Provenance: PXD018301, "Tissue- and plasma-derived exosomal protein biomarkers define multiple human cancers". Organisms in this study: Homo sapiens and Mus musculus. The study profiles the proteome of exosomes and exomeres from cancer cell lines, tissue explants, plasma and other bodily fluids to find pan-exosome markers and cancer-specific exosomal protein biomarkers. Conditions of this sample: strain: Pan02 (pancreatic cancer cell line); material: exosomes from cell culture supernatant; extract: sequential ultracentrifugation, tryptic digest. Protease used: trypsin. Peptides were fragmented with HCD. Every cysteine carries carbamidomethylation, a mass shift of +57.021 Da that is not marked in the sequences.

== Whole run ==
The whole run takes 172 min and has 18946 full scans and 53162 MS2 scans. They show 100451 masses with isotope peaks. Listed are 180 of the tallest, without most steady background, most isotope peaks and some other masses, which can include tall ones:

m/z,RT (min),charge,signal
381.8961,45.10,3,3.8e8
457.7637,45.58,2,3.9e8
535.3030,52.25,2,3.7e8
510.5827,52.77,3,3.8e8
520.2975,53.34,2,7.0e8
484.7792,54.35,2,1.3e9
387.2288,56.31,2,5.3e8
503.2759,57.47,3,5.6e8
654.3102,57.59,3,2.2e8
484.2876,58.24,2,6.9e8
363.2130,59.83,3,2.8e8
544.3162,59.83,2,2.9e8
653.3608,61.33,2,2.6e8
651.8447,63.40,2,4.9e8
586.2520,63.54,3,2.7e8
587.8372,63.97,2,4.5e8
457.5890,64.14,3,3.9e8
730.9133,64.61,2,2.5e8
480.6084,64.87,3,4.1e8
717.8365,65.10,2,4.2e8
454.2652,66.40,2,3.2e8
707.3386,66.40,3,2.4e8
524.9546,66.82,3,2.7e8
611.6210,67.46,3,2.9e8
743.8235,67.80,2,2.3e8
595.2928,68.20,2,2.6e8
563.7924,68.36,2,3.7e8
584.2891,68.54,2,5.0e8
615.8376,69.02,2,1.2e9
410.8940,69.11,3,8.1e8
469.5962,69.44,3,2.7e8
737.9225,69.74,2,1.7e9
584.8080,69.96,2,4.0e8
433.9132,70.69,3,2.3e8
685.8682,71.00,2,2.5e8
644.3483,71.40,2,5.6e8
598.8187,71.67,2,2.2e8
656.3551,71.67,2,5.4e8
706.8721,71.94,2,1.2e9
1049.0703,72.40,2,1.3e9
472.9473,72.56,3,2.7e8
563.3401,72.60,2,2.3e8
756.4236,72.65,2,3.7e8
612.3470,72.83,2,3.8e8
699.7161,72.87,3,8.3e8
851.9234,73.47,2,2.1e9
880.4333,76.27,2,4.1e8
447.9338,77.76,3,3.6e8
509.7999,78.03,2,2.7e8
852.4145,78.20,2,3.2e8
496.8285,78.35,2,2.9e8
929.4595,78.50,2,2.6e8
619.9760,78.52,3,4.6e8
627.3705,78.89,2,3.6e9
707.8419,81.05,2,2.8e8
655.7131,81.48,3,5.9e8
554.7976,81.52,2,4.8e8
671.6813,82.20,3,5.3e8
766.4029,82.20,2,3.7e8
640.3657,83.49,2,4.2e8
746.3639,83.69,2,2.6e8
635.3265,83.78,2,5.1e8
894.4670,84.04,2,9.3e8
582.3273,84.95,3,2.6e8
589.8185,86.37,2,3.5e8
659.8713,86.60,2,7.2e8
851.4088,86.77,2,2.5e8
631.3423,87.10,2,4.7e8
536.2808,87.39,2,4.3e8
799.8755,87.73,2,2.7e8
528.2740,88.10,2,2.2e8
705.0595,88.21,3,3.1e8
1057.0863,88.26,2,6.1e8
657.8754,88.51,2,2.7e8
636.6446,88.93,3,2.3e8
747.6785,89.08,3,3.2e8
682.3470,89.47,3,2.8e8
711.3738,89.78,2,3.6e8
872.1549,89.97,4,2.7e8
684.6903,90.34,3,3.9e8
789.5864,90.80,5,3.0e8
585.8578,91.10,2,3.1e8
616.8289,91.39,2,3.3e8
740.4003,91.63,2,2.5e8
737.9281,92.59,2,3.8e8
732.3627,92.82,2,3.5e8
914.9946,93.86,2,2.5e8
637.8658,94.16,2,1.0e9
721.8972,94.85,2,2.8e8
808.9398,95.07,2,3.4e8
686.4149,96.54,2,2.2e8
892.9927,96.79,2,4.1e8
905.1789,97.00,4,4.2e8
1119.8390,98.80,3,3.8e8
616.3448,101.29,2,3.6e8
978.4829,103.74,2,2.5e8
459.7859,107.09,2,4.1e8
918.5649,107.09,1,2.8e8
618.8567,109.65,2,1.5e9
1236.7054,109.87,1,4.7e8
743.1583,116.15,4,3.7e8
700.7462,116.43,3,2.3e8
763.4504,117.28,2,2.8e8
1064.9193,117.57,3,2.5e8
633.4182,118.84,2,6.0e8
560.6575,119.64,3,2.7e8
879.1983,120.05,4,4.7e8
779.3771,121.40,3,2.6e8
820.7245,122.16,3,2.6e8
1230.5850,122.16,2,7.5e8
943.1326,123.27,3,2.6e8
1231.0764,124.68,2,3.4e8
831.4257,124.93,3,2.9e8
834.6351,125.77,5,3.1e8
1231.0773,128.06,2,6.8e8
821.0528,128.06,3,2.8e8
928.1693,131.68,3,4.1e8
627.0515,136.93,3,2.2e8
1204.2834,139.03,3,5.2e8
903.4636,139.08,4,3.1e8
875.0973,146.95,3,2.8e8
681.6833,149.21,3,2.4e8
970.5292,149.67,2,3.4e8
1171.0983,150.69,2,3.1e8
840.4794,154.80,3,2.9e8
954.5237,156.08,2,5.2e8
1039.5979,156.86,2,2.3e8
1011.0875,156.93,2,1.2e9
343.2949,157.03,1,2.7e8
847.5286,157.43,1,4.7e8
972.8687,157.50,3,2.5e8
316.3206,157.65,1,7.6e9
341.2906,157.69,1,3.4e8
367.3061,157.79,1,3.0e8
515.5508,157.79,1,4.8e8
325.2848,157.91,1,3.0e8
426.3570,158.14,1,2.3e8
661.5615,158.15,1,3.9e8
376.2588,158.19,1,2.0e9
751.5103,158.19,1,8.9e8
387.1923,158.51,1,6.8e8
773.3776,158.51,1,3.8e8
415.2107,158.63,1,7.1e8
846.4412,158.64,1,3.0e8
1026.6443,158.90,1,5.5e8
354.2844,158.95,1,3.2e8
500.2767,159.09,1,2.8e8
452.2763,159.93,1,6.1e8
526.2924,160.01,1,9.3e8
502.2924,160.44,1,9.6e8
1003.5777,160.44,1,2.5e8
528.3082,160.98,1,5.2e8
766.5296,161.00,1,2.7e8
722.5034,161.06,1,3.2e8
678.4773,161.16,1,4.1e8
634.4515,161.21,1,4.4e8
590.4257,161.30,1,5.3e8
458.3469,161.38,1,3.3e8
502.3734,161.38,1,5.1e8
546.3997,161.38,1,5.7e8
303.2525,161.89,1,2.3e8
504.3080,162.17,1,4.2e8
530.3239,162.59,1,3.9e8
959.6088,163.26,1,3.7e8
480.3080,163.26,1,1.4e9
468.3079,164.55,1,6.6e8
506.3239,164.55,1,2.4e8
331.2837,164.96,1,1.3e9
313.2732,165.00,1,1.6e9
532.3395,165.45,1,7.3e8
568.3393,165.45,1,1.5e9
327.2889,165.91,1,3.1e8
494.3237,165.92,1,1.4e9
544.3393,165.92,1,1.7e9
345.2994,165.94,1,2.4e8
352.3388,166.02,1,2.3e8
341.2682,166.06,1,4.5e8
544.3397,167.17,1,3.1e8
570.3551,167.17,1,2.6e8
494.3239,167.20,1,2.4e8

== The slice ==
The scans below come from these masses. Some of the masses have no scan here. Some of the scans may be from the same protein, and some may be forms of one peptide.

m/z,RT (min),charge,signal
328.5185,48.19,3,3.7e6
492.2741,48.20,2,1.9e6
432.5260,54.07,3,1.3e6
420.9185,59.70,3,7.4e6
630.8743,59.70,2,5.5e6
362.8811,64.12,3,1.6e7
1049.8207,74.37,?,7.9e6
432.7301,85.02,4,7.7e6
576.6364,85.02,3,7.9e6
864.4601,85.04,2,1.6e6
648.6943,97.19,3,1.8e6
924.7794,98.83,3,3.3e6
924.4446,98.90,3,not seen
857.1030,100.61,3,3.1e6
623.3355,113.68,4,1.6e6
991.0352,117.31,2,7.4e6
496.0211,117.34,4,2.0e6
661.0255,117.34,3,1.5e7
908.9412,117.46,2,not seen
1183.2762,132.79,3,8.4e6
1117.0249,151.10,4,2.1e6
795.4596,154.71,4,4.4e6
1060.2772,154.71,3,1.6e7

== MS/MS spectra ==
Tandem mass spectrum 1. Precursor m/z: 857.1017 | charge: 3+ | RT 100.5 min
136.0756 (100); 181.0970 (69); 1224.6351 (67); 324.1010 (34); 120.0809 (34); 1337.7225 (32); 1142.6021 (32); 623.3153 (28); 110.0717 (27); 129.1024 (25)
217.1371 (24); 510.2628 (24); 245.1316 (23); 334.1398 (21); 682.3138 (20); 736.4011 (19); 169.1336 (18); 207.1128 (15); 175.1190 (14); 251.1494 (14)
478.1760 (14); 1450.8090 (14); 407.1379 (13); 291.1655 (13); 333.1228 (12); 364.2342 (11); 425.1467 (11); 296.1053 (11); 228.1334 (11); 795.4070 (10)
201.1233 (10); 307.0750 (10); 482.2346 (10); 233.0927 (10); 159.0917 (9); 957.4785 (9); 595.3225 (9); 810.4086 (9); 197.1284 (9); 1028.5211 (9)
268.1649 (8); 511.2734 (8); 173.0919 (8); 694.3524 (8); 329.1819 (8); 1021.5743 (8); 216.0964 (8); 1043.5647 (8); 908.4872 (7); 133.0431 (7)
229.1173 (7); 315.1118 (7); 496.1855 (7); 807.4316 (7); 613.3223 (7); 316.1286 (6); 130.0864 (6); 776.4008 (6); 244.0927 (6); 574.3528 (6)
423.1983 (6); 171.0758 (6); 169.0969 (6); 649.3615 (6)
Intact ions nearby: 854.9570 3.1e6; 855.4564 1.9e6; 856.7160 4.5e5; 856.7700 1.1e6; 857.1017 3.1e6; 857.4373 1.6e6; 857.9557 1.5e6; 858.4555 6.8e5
Best candidate: YCTAISGDLHILPVAFKGDSFTR as its M+1 isotope
Confidence: confident
From: Epidermal growth factor receptor (Egfr, Q01279)
What each peak is:
immonium H 110.0717
immonium F 120.0809
immonium C(cam) 133.0431
immonium Y 136.0756
int. PV-CO 169.1336
int. TA 173.0919
y1 175.1190
int. PV 197.1284
int. IS 201.1233
int. DL 229.1173
int. LH 251.1494
int. PVA 268.1649
a2 296.1053
int. CTA-H2O 315.1118
b2 324.1010
int. AISG 329.1819
int. CTA 333.1228
int. LHI 364.2342
b3-H2O 407.1379
int. GDLH 423.1983
b3 425.1467
b4-H2O 478.1760
b4 496.1855
y4 510.2628
y6 682.3138
y7 810.4086
y16++ 908.4872
y8 957.4785
y9 1028.5211
y11 1224.6351
y12 1337.7225
y13 1450.8090

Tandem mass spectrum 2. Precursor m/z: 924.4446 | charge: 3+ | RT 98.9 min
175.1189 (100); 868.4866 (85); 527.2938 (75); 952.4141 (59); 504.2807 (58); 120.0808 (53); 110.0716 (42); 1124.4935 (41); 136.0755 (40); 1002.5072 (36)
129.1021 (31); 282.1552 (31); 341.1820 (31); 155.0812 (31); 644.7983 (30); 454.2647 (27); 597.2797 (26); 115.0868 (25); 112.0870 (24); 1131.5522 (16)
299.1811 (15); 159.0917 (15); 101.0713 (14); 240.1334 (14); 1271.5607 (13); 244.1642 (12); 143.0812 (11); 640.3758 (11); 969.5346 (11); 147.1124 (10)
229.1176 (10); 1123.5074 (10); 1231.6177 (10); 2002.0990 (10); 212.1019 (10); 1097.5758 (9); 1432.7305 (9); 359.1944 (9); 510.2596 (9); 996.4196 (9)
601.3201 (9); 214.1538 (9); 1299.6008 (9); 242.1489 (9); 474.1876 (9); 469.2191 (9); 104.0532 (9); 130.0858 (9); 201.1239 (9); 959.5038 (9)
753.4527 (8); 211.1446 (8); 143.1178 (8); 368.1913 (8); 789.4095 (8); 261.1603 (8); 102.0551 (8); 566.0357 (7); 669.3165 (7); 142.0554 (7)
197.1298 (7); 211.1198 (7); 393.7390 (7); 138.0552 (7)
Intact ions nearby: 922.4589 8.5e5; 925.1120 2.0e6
Best candidate: AARLDILDTAGQEEFGAMREQYMR
Confidence: confident
From: Ras-related protein R-Ras2 (Rras2, P62071)
What each peak is:
immonium Q 101.0713
immonium E 102.0551
immonium M 104.0532
immonium R-NH3 112.0870
a2 115.0868
immonium F 120.0808
immonium Y 136.0755
b2 143.0812
y1 175.1189
int. LD-CO 201.1239
int. LD 229.1176
b3-NH3 282.1552
b3 299.1811
y3 469.2191
b5-NH3 510.2596
b5 527.2938
y4 597.2797
b6 640.3758
y10++ 644.7983
b7 753.4527
b8 868.4866
y16++ 952.4141
b9 969.5346
b11 1097.5758
y9-H2O 1123.5074
y9-NH3 1124.4935
y10-NH3 1271.5607

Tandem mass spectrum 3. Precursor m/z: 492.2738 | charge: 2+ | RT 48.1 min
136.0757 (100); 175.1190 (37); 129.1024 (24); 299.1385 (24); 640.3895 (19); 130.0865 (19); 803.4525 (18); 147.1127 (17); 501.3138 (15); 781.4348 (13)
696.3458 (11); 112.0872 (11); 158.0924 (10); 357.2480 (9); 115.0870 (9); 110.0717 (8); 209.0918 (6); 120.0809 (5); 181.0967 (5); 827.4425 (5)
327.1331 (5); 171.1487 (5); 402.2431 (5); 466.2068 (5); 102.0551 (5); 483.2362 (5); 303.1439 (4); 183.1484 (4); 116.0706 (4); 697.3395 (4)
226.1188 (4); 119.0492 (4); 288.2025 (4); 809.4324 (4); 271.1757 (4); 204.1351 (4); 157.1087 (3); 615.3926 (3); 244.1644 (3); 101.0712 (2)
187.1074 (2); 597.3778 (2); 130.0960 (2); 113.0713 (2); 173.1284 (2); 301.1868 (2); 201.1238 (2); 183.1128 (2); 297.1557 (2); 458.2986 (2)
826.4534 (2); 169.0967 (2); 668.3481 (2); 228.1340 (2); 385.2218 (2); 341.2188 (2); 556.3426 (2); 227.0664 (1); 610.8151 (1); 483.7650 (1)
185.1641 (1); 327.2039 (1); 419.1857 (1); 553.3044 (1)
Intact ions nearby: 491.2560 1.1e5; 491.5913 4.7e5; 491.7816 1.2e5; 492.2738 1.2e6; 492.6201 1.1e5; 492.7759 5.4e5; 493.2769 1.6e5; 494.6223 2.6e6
Best candidate: YYRVNLR
Confidence: confident
From: Vitronectin (Vtn, P29788)
What each peak is:
immonium R-NH3 112.0872
immonium Y 136.0757
y1-H2O 157.1087
y1-NH3 158.0924
y1 175.1190
int. NL 228.1340
y2-NH3 271.1757
y2 288.2025
a2 299.1385
b2 327.1331
int. VNL 327.2039
y3-NH3 385.2218
y3 402.2431
b3-NH3 466.2068
b3 483.2362
p-NH3++ 483.7650
y4 501.3138
y5-NH3 640.3895
a5 668.3481
b5 696.3458
a6 781.4348
y6-NH3 803.4525
b6 809.4324

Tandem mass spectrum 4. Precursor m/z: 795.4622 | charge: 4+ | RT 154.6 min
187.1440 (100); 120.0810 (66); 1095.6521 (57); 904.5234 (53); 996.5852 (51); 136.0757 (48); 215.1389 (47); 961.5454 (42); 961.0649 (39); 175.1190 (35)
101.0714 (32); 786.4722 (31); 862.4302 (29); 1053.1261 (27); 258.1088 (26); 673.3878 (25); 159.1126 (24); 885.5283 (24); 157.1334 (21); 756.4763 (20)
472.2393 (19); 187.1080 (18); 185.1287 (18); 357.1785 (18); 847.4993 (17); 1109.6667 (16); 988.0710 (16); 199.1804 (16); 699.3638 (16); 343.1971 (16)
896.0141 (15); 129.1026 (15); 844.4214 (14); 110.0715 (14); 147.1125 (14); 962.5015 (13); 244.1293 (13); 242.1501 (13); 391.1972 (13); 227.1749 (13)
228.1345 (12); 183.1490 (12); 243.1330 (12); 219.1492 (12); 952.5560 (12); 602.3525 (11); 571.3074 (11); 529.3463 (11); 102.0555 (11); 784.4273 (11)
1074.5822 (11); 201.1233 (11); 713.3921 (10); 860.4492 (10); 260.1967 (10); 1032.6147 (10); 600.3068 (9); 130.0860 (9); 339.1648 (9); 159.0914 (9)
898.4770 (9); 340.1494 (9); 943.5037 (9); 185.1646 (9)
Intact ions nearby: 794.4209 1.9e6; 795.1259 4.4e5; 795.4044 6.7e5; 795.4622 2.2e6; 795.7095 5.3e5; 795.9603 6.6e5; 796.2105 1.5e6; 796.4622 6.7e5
Best candidate: TIQEVAGYVLIALNTVERIPLENLQIIR
Confidence: confident
From: Epidermal growth factor receptor (Egfr, Q01279)
What each peak is:
immonium Q 101.0714
immonium E 102.0555
immonium Y 136.0757
int. IA-CO 157.1334
y1 175.1190
int. IA 185.1287
a2 187.1440
int. LI-CO 199.1804
int. TV 201.1233
b2 215.1389
int. LI 227.1749
int. LN 228.1345
int. IQ 242.1501
int. LE 243.1330
int. QE 258.1088
int. QEV-H2O 339.1648
b3 343.1971
int. QEV 357.1785
int. VAGY 391.1972
b4 472.2393
y4 529.3463
b5 571.3074
b7 699.3638
y6 756.4763
b8-H2O 844.4214
y14++ 847.4993
b8 862.4302
y15-NH3++ 896.0141
y15++ 904.5234
y16-NH3++ 952.5560
y16++ 961.0649
y17-NH3++ 988.0710
y17++ 996.5852
y18++ 1053.1261
b10 1074.5822
y9 1095.6521
y19++ 1109.6667

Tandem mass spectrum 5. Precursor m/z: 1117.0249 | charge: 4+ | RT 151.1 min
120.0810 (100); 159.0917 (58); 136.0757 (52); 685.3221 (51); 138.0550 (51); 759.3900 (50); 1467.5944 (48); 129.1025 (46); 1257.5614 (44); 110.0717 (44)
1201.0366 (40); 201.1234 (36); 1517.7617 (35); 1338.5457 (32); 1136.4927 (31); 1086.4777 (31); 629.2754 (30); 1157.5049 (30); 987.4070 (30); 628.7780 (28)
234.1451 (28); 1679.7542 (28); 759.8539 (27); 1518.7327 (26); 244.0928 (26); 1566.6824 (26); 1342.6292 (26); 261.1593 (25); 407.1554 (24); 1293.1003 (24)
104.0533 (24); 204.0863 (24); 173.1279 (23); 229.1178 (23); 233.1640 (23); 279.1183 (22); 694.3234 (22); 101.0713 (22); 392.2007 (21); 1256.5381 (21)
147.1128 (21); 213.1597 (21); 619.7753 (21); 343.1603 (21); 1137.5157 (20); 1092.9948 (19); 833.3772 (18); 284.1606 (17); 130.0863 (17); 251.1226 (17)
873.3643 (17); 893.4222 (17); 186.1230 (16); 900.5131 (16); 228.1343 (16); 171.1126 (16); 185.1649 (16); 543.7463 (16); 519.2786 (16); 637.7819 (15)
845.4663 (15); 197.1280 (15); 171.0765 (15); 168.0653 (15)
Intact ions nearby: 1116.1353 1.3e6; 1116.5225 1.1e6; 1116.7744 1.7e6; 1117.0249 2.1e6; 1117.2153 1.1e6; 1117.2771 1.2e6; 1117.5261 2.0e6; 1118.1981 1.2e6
Best candidate: WIHCFENVTSIMFLVALSEYDQVLVESDNENRMEESK as its M+3 isotope
Confidence: confident
From: Guanine nucleotide-binding protein subunit alpha-11 (Gna11, P21278) (or a close relative)
What each peak is:
immonium Q 101.0713
immonium M 104.0533
immonium H 110.0717
immonium F 120.0810
y1-H2O 129.1025
y1-NH3 130.0863
immonium Y 136.0757
y1 147.1128
immonium W 159.0917
int. VA 171.1126
int. VT-CO 173.1279
int. LV-CO 185.1649
int. VT 201.1234
int. LV 213.1597
int. QV 228.1343
int. VE 229.1178
int. FL-CO 233.1640
y2 234.1451
int. EN 244.0928
int. FL 261.1593
int. ENV 343.1603
int. IMF 392.2007
int. YDQ 407.1554
b8++ 543.7463
b10-H2O++ 628.7780
b10-NH3++ 629.2754
b10++ 637.7819
b11-H2O++ 685.3221
b11++ 694.3234
b12++ 759.8539
b13++ 833.3772
b6 873.3643
y7 893.4222
b7 987.4070
b8 1086.4777
y18++ 1092.9948
y9 1136.4927
y19++ 1157.5049
y20++ 1201.0366
b10-H2O 1256.5381
y21++ 1257.5614
y22++ 1293.1003
y11 1338.5457
b22++ 1342.6292
y12 1467.5944
y13 1566.6824
y14 1679.7542

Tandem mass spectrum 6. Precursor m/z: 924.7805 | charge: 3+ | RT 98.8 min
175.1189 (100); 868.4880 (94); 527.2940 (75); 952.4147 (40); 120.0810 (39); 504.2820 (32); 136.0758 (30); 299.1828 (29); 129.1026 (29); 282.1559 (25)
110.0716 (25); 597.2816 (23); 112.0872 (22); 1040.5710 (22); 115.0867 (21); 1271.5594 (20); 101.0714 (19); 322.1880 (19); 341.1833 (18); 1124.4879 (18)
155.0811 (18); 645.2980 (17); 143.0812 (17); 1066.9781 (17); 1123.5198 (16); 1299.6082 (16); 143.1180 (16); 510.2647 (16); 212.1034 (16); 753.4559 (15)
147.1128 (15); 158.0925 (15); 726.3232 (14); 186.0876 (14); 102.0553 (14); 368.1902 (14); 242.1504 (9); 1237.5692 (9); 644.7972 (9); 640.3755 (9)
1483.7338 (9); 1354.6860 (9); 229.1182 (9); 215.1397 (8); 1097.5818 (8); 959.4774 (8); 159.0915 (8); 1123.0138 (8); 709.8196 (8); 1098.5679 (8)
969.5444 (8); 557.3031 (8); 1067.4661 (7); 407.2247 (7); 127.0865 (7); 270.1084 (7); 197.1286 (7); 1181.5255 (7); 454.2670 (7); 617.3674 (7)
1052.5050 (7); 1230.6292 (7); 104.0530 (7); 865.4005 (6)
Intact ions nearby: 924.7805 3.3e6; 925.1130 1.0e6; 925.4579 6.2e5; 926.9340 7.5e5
Best candidate: AARLDILDTAGQEEFGAMREQYMR as its M+1 isotope
Confidence: confident
From: Ras-related protein R-Ras2 (Rras2, P62071)
What each peak is:
immonium Q 101.0714
immonium E 102.0553
immonium M 104.0530
immonium R-NH3 112.0872
a2 115.0867
immonium F 120.0810
immonium Y 136.0758
b2 143.0812
y1-NH3 158.0925
y1 175.1189
int. GQ 186.0876
int. LD 229.1182
b3-NH3 282.1559
b3 299.1828
b5-NH3 510.2647
b5 527.2940
y4 597.2816
b6 640.3755
y10++ 644.7972
y10++ 13C 645.2980
y5 726.3232
b7 753.4559
y6-NH3 865.4005
b8 868.4880
y16++ 952.4147
b9 969.5444
b10 1040.5710
y8-NH3 1067.4661
b11 1097.5818
y19++ 1123.0138
y9-H2O 1123.5198
y9-NH3 1124.4879
y10-NH3 1271.5594
b13 1354.6860
b14 1483.7338

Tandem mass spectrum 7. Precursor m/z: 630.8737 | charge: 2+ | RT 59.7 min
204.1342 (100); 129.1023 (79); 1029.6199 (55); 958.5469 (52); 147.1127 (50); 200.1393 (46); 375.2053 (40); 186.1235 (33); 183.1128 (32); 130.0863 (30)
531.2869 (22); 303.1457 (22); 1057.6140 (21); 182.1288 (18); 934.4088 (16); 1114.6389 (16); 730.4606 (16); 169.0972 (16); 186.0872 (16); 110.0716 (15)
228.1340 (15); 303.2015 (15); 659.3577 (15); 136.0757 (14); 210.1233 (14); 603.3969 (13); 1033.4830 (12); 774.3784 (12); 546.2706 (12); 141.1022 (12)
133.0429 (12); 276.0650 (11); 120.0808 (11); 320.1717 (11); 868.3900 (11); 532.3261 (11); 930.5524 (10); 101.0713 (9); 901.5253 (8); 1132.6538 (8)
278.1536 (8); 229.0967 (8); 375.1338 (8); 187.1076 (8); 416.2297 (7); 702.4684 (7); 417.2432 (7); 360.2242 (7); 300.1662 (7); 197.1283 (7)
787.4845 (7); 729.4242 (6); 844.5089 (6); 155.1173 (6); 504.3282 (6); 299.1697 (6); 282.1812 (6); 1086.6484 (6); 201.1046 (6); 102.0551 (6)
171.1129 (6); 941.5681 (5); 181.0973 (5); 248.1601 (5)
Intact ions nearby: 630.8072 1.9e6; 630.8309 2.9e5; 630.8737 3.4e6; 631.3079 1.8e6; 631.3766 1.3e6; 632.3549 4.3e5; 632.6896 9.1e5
Best candidate: YRLVVVGGGGVGK
Confidence: confident
From: Ras-related protein R-Ras2 (Rras2, P62071)
What each peak is:
y1-H2O 129.1023
y1-NH3 130.0863
immonium Y 136.0757
y1 147.1127
y2-H2O 186.1235
y2-NH3 187.1076
y2 204.1342
b2-NH3 303.1457
y3 303.2015
b2 320.1717
y4 360.2242
b3-NH3 416.2297
y5 417.2432
a4 504.3282
y7 531.2869
b4 532.3261
a6 702.4684
y9 729.4242
b6 730.4606
b7 787.4845
b8 844.5089
b9 901.5253
a10 930.5524
b10 958.5469
a11 1029.6199
b11 1057.6140
a12 1086.6484
b12 1114.6389

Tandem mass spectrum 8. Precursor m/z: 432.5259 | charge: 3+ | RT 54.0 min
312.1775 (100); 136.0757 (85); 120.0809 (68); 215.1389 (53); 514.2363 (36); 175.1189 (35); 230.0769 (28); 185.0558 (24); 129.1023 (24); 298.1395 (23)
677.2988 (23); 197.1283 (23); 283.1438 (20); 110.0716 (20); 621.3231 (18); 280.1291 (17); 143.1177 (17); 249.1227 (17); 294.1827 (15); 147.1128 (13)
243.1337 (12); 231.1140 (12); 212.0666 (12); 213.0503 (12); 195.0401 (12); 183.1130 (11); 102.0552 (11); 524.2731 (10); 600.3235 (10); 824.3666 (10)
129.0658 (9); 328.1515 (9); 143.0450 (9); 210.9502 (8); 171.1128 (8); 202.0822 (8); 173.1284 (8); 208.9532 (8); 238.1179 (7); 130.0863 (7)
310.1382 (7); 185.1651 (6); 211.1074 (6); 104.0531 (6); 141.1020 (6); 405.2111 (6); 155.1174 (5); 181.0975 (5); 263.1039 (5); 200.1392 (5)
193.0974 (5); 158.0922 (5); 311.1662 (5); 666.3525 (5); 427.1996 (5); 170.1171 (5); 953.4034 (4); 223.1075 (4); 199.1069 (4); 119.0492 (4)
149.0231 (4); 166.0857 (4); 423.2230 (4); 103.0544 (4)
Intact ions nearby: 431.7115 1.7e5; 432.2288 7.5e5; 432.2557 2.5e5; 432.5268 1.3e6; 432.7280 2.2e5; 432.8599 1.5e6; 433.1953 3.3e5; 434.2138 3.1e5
Best candidate: QVDENWYEGR
Confidence: leaning
From: Sorbin and SH3 domain-containing protein 1 (Sorbs1, Q62417), if the peptide is right
What each peak is:
immonium E 102.0552
immonium Y 136.0757
y1-NH3 158.0922
y1 175.1189
y3++ 181.0975
a2 200.1392
b2-NH3 211.1074
y6 824.3666
y7 953.4034

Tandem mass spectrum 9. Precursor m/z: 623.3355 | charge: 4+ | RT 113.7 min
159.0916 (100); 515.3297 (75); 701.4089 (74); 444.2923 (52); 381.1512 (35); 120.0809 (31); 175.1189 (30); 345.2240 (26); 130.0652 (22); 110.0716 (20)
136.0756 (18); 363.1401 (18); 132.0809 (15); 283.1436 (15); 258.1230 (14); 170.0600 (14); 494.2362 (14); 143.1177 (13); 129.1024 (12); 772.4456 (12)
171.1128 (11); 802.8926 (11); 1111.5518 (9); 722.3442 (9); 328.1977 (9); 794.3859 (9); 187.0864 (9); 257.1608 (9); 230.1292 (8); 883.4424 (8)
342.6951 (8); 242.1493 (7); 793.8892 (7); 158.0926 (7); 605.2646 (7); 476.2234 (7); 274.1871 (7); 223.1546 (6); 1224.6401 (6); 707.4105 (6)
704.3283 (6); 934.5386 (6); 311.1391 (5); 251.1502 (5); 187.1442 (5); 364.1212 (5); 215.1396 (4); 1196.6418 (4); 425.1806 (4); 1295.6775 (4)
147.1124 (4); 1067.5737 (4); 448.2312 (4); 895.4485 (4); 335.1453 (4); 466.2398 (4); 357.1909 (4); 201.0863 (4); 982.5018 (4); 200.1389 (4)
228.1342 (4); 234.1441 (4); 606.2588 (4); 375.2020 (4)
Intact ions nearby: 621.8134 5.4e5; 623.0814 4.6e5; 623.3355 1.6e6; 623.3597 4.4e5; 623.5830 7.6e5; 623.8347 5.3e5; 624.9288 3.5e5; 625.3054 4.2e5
Best candidate: ENHIEVWERPLSNLAWAVAVR as its M+1 isotope
Confidence: confident
From: Alpha-galactosidase A (Gla, P51569)
What each peak is:
immonium H 110.0716
int. AV-CO 143.1177
y1-NH3 158.0926
immonium W 159.0916
int. AV 171.1128
y1 175.1189
int. NL-CO 200.1389
int. HI-CO 223.1546
int. NL 228.1342
int. AW-CO 230.1292
int. AVA 242.1493
int. HI 251.1502
y2-NH3 257.1608
int. AW 258.1230
y2 274.1871
y3-NH3 328.1977
y6-NH3++ 342.6951
y3 345.2240
int. WAV 357.1909
b3-H2O 363.1401
b3-NH3 364.1212
b3 381.1512
y4 444.2923
a4 466.2398
b4-H2O 476.2234
b4 494.2362
y5 515.3297
b5-H2O 605.2646
y6 701.4089
b6 722.3442
y7 772.4456
b13-H2O++ 793.8892
b13-NH3++ 794.3859
b13++ 802.8926

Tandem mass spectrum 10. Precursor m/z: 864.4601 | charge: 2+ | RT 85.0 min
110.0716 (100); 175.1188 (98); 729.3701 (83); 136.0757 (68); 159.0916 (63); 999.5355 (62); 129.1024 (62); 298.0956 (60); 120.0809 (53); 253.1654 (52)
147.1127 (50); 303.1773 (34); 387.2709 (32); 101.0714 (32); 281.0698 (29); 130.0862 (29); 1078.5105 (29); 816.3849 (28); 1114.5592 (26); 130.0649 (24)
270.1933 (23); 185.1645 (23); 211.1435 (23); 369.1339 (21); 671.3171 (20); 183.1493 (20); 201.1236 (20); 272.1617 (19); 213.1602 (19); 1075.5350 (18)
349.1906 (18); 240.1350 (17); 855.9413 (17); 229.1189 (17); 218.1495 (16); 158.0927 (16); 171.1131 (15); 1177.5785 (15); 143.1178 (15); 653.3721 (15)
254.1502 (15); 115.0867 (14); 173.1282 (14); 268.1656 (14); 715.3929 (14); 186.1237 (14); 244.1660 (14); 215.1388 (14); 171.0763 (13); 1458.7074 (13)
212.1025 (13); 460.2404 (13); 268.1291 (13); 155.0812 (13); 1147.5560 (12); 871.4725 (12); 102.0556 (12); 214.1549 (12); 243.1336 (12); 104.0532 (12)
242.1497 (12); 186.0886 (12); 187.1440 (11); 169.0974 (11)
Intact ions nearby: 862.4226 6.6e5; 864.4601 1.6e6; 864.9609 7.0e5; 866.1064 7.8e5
Best candidate: IRMNVDQAFHELVR
Confidence: fairly confident
From: Ras-related protein R-Ras2 (Rras2, P62071)
What each peak is:
immonium Q 101.0714
immonium E 102.0556
immonium M 104.0532
immonium H 110.0716
immonium F 120.0809
y1-NH3 158.0927
y1 175.1188
b2-NH3 253.1654
b2 270.1933
y3 387.2709
y5 653.3721
b11++ 671.3171
b6 729.3701
p-NH3++ 855.9413
y7 871.4725
y8 999.5355
b9 1075.5350
y9 1114.5592
y12 1458.7074

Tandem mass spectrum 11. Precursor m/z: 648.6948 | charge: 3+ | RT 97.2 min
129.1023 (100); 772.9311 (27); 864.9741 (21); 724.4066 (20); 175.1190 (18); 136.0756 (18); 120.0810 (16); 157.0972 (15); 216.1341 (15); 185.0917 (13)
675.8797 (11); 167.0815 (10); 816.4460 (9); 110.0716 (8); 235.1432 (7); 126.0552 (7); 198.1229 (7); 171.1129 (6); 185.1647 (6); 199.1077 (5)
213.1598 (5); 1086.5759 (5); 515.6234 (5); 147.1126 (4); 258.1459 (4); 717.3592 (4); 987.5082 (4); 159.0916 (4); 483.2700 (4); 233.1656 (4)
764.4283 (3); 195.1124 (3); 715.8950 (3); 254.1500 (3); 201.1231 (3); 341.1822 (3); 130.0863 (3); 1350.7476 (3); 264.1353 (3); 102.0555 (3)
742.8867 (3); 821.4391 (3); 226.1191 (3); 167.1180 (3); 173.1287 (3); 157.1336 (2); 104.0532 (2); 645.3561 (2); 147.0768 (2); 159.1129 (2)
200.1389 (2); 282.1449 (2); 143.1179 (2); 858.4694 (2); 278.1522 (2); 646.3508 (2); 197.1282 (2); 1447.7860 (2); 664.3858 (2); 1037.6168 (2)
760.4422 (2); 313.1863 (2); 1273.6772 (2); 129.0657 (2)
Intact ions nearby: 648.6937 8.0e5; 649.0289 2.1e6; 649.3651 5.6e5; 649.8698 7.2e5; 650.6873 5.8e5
Best candidate: SKPSPPPSEFLLSVFRR
Confidence: confident
From: Glyco-gag polyprotein (A0A068F126)
What each peak is:
immonium E 102.0555
immonium F 120.0810
b3++ 157.0972
y1 175.1190
b2-H2O 198.1229
b2-NH3 199.1077
b2 216.1341
int. PSP-H2O 264.1353
int. PSP 282.1449
b3 313.1863
y5 664.3858
y11++ 675.8797
y12-NH3++ 715.8950
y12++ 724.4066
y6-NH3 760.4422
y13++ 772.9311
y14++ 816.4460
y15++ 864.9741
y8 1037.6168
y11 1350.7476

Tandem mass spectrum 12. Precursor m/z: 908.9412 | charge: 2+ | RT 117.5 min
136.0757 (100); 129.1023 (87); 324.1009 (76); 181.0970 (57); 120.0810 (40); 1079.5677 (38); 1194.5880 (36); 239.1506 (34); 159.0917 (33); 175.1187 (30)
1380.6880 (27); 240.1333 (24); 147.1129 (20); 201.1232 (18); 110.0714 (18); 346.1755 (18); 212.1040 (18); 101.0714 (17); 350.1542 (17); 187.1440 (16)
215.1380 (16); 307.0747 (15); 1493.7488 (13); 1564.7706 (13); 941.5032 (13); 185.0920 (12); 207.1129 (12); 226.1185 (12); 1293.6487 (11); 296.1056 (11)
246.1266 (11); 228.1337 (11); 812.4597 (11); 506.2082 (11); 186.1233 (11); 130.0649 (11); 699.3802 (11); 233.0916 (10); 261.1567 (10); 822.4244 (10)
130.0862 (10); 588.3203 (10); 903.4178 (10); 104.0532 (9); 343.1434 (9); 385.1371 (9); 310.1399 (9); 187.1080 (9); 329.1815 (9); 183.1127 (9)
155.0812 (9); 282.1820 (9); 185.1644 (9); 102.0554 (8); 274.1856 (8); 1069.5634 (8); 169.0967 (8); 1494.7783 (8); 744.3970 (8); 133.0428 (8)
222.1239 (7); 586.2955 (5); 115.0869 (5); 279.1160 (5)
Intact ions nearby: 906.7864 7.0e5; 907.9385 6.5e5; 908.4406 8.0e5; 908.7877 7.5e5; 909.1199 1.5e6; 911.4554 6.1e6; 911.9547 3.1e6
Best candidate: YCISVDGISSFWQVR
Confidence: confident
From: Interferon gamma receptor 1 (Ifngr1, P15261)
What each peak is:
immonium Q 101.0714
immonium F 120.0810
immonium C(cam) 133.0428
immonium Y 136.0757
immonium W 159.0917
y1 175.1187
y2 274.1856
a2 296.1056
b2 324.1009
b4-H2O 506.2082
y4 588.3203
y6 822.4244
y9 1079.5677
y10 1194.5880
y11 1293.6487
y12 1380.6880
y13 1493.7488

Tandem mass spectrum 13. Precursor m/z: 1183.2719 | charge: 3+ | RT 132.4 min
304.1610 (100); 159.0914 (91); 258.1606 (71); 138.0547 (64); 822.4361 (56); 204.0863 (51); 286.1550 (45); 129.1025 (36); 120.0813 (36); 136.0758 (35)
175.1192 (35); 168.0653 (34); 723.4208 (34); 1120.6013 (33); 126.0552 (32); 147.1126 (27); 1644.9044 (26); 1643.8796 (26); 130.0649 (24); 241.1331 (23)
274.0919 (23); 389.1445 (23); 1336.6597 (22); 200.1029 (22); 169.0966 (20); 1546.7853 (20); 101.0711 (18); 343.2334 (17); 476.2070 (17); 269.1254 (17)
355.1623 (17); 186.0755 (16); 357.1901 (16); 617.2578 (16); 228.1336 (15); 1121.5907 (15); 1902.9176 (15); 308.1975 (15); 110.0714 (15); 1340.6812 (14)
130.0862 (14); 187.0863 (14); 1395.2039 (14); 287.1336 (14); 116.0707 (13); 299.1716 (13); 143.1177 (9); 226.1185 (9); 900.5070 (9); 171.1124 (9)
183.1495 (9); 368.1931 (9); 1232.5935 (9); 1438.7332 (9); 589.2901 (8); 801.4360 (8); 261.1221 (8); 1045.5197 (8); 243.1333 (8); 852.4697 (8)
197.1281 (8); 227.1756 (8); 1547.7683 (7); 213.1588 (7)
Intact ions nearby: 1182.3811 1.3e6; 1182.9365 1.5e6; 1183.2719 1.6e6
Best candidate: WVAQSVSPSPDRFGLFGAPPLSEGYVVLLGDER as its M+2 isotope
Confidence: fairly confident
From: Glyco-gag polyprotein (A0A068F126)
What each peak is:
immonium Q 101.0711
immonium F 120.0813
immonium Y 136.0758
int. VA-CO 143.1177
immonium W 159.0914
int. AP 169.0966
int. VA 171.1124
y1 175.1192
int. AQ 200.1029
int. VL 213.1588
int. GAP 226.1185
int. LL 227.1756
a2 258.1606
b2 286.1550
y2-NH3 287.1336
int. VAQ 299.1716
y2 304.1610
int. PPL 308.1975
b3 357.1901
y4 476.2070
y5 589.2901
y7 801.4360
y15++ 822.4361
y8 900.5070
y10 1120.6013
y11-NH3 1232.5935
y12 1336.6597
y14 1546.7853
y15 1643.8796
b18 1902.9176

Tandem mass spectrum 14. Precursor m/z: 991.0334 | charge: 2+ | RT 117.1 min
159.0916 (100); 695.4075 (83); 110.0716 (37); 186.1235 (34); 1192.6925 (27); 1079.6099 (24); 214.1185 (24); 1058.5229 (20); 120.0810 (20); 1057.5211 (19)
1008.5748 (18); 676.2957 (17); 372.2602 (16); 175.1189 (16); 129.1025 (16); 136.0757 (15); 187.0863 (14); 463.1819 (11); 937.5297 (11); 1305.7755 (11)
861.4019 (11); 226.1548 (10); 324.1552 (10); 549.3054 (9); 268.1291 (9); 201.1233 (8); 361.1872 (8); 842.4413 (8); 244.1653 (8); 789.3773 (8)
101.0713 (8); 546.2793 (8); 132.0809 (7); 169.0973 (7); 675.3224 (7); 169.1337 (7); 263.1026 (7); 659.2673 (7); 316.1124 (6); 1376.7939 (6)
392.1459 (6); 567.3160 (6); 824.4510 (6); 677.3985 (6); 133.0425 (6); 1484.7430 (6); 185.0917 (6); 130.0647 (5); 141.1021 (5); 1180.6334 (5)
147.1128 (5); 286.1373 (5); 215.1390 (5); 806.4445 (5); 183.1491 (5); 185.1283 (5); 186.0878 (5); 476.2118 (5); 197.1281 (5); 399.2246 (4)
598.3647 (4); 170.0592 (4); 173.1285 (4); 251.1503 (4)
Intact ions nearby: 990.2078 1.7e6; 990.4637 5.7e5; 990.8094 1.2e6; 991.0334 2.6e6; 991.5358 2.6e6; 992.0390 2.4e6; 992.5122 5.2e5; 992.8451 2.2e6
Best candidate: NVFDEAILAALEPPEPKK
Confidence: confident
From: Cell division control protein 42 homolog (Cdc42, P60766)
What each peak is:
immonium F 120.0810
y1-H2O 129.1025
y1 147.1128
int. AI 185.1283
a2 186.1235
b2 214.1185
int. PK 226.1548
int. FD 263.1026
int. DEA 316.1124
int. EPP 324.1552
b3 361.1872
y3 372.2602
int. FDE 392.1459
int. FDEA 463.1819
b4 476.2118
int. PPEPK 549.3054
b6-NH3 659.2673
b6 676.2957
y6-H2O 677.3985
y6 695.4075
b7 789.3773
y7-H2O 806.4445
y7 824.4510
y8 937.5297
y9 1008.5748
y10 1079.6099
y11 1192.6925
y12 1305.7755

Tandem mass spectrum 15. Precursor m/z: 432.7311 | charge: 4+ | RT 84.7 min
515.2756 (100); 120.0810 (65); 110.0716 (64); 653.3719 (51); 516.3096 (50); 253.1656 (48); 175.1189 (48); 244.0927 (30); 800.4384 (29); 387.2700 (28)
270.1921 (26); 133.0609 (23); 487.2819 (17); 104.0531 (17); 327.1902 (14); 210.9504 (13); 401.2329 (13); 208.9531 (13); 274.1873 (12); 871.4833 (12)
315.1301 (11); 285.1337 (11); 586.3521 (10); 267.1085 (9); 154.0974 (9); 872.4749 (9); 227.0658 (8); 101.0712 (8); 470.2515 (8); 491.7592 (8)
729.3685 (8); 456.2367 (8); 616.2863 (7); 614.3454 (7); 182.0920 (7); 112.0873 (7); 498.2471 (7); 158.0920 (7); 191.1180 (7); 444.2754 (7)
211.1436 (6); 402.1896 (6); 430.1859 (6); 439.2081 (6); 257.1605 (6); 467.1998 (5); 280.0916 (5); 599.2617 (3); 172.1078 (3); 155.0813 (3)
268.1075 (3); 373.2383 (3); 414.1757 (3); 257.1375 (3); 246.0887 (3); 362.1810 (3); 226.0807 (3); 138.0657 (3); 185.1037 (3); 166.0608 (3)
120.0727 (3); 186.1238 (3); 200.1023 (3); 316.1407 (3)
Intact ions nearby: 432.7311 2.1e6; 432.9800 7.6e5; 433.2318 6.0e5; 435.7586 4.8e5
Same neutral mass as scan 10, in a different charge state and at about the same time. Recurring here: scan 10's b2, b6, y1, y3, y5 and y7.
Best candidate: IRMNVDQAFHELVR
Confidence: confident
From: Ras-related protein R-Ras2 (Rras2, P62071)
What each peak is:
immonium Q 101.0712
immonium M 104.0531
immonium H 110.0716
immonium R-NH3 112.0873
immonium F 120.0810
y1-NH3 158.0920
int. QA-CO 172.1078
y1 175.1189
int. QA 200.1023
int. DQ 244.0927
int. MN 246.0887
b2-NH3 253.1656
int. FH-CO 257.1375
y2-NH3 257.1605
int. HE 267.1085
b2 270.1921
y2 274.1873
int. FH 285.1337
int. DQA 315.1301
y5++ 327.1902
a3 373.2383
y3 387.2700
b3 401.2329
int. RMN 402.1896
int. FHE 414.1757
a4 487.2819
y8-NH3++ 491.7592
b4-NH3 498.2471
b4 515.2756
y4 516.3096
a5 586.3521
b5 614.3454
y5 653.3719
b6 729.3685
y6 800.4384
y7 871.4833

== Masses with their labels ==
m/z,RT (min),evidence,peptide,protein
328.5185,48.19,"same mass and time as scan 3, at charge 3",YYRVNLR,Vtn
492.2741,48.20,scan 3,YYRVNLR,Vtn
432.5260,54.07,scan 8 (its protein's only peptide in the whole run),QVDENWYEGR (uncertain),"Sorbs1, if the peptide is right (rests on one peptide)"
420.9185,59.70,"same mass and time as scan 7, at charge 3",YRLVVVGGGGVGK,Rras2
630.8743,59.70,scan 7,YRLVVVGGGGVGK,Rras2
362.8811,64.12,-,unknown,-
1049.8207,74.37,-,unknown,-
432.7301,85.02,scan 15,IRMNVDQAFHELVR,Rras2
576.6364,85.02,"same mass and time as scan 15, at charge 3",IRMNVDQAFHELVR,Rras2
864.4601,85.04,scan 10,IRMNVDQAFHELVR,Rras2
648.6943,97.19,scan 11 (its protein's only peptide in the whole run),SKPSPPPSEFLLSVFRR,Glyco-gag polyprotein (A0A068F126) (rests on one peptide)
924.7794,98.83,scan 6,AARLDILDTAGQEEFGAMREQYMR as its M+1 isotope,Rras2
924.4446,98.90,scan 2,AARLDILDTAGQEEFGAMREQYMR,Rras2
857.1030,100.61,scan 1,YCTAISGDLHILPVAFKGDSFTR as its M+1 isotope,Egfr
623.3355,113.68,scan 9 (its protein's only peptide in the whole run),ENHIEVWERPLSNLAWAVAVR as its M+1 isotope,Gla (rests on one peptide)
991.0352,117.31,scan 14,NVFDEAILAALEPPEPKK,Cdc42
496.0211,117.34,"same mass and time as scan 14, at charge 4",NVFDEAILAALEPPEPKK,Cdc42
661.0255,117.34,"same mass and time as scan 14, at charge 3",NVFDEAILAALEPPEPKK,Cdc42
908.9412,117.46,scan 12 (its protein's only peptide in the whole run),YCISVDGISSFWQVR,Ifngr1 (rests on one peptide)
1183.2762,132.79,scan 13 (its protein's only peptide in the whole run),WVAQSVSPSPDRFGLFGAPPLSEGYVVLLGDER as its M+2 isotope,Glyco-gag polyprotein (A0A068F126) (rests on one peptide)
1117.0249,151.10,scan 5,WIHCFENVTSIMFLVALSEYDQVLVESDNENRMEESK as its M+3 isotope,Gna11 (or a close relative)
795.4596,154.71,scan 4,TIQEVAGYVLIALNTVERIPLENLQIIR,Egfr
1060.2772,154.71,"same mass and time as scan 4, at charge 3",TIQEVAGYVLIALNTVERIPLENLQIIR,Egfr

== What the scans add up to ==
- Scans 1 and 4: 2 peptides of Epidermal growth factor receptor (Egfr, Q01279). These scans cover residues 81-108 and 361-383 of its 1210 residues.
- Scans 2, 6, 7, 10 and 15: 3 peptides of Ras-related protein R-Ras2 (Rras2, P62071). These scans cover residues 15-27, 61-84 and 160-173 of its 204 residues.
- Scans 11 and 13: 2 peptides of Glyco-gag polyprotein (A0A068F126). These scans cover residues 12-61 of its 625 residues.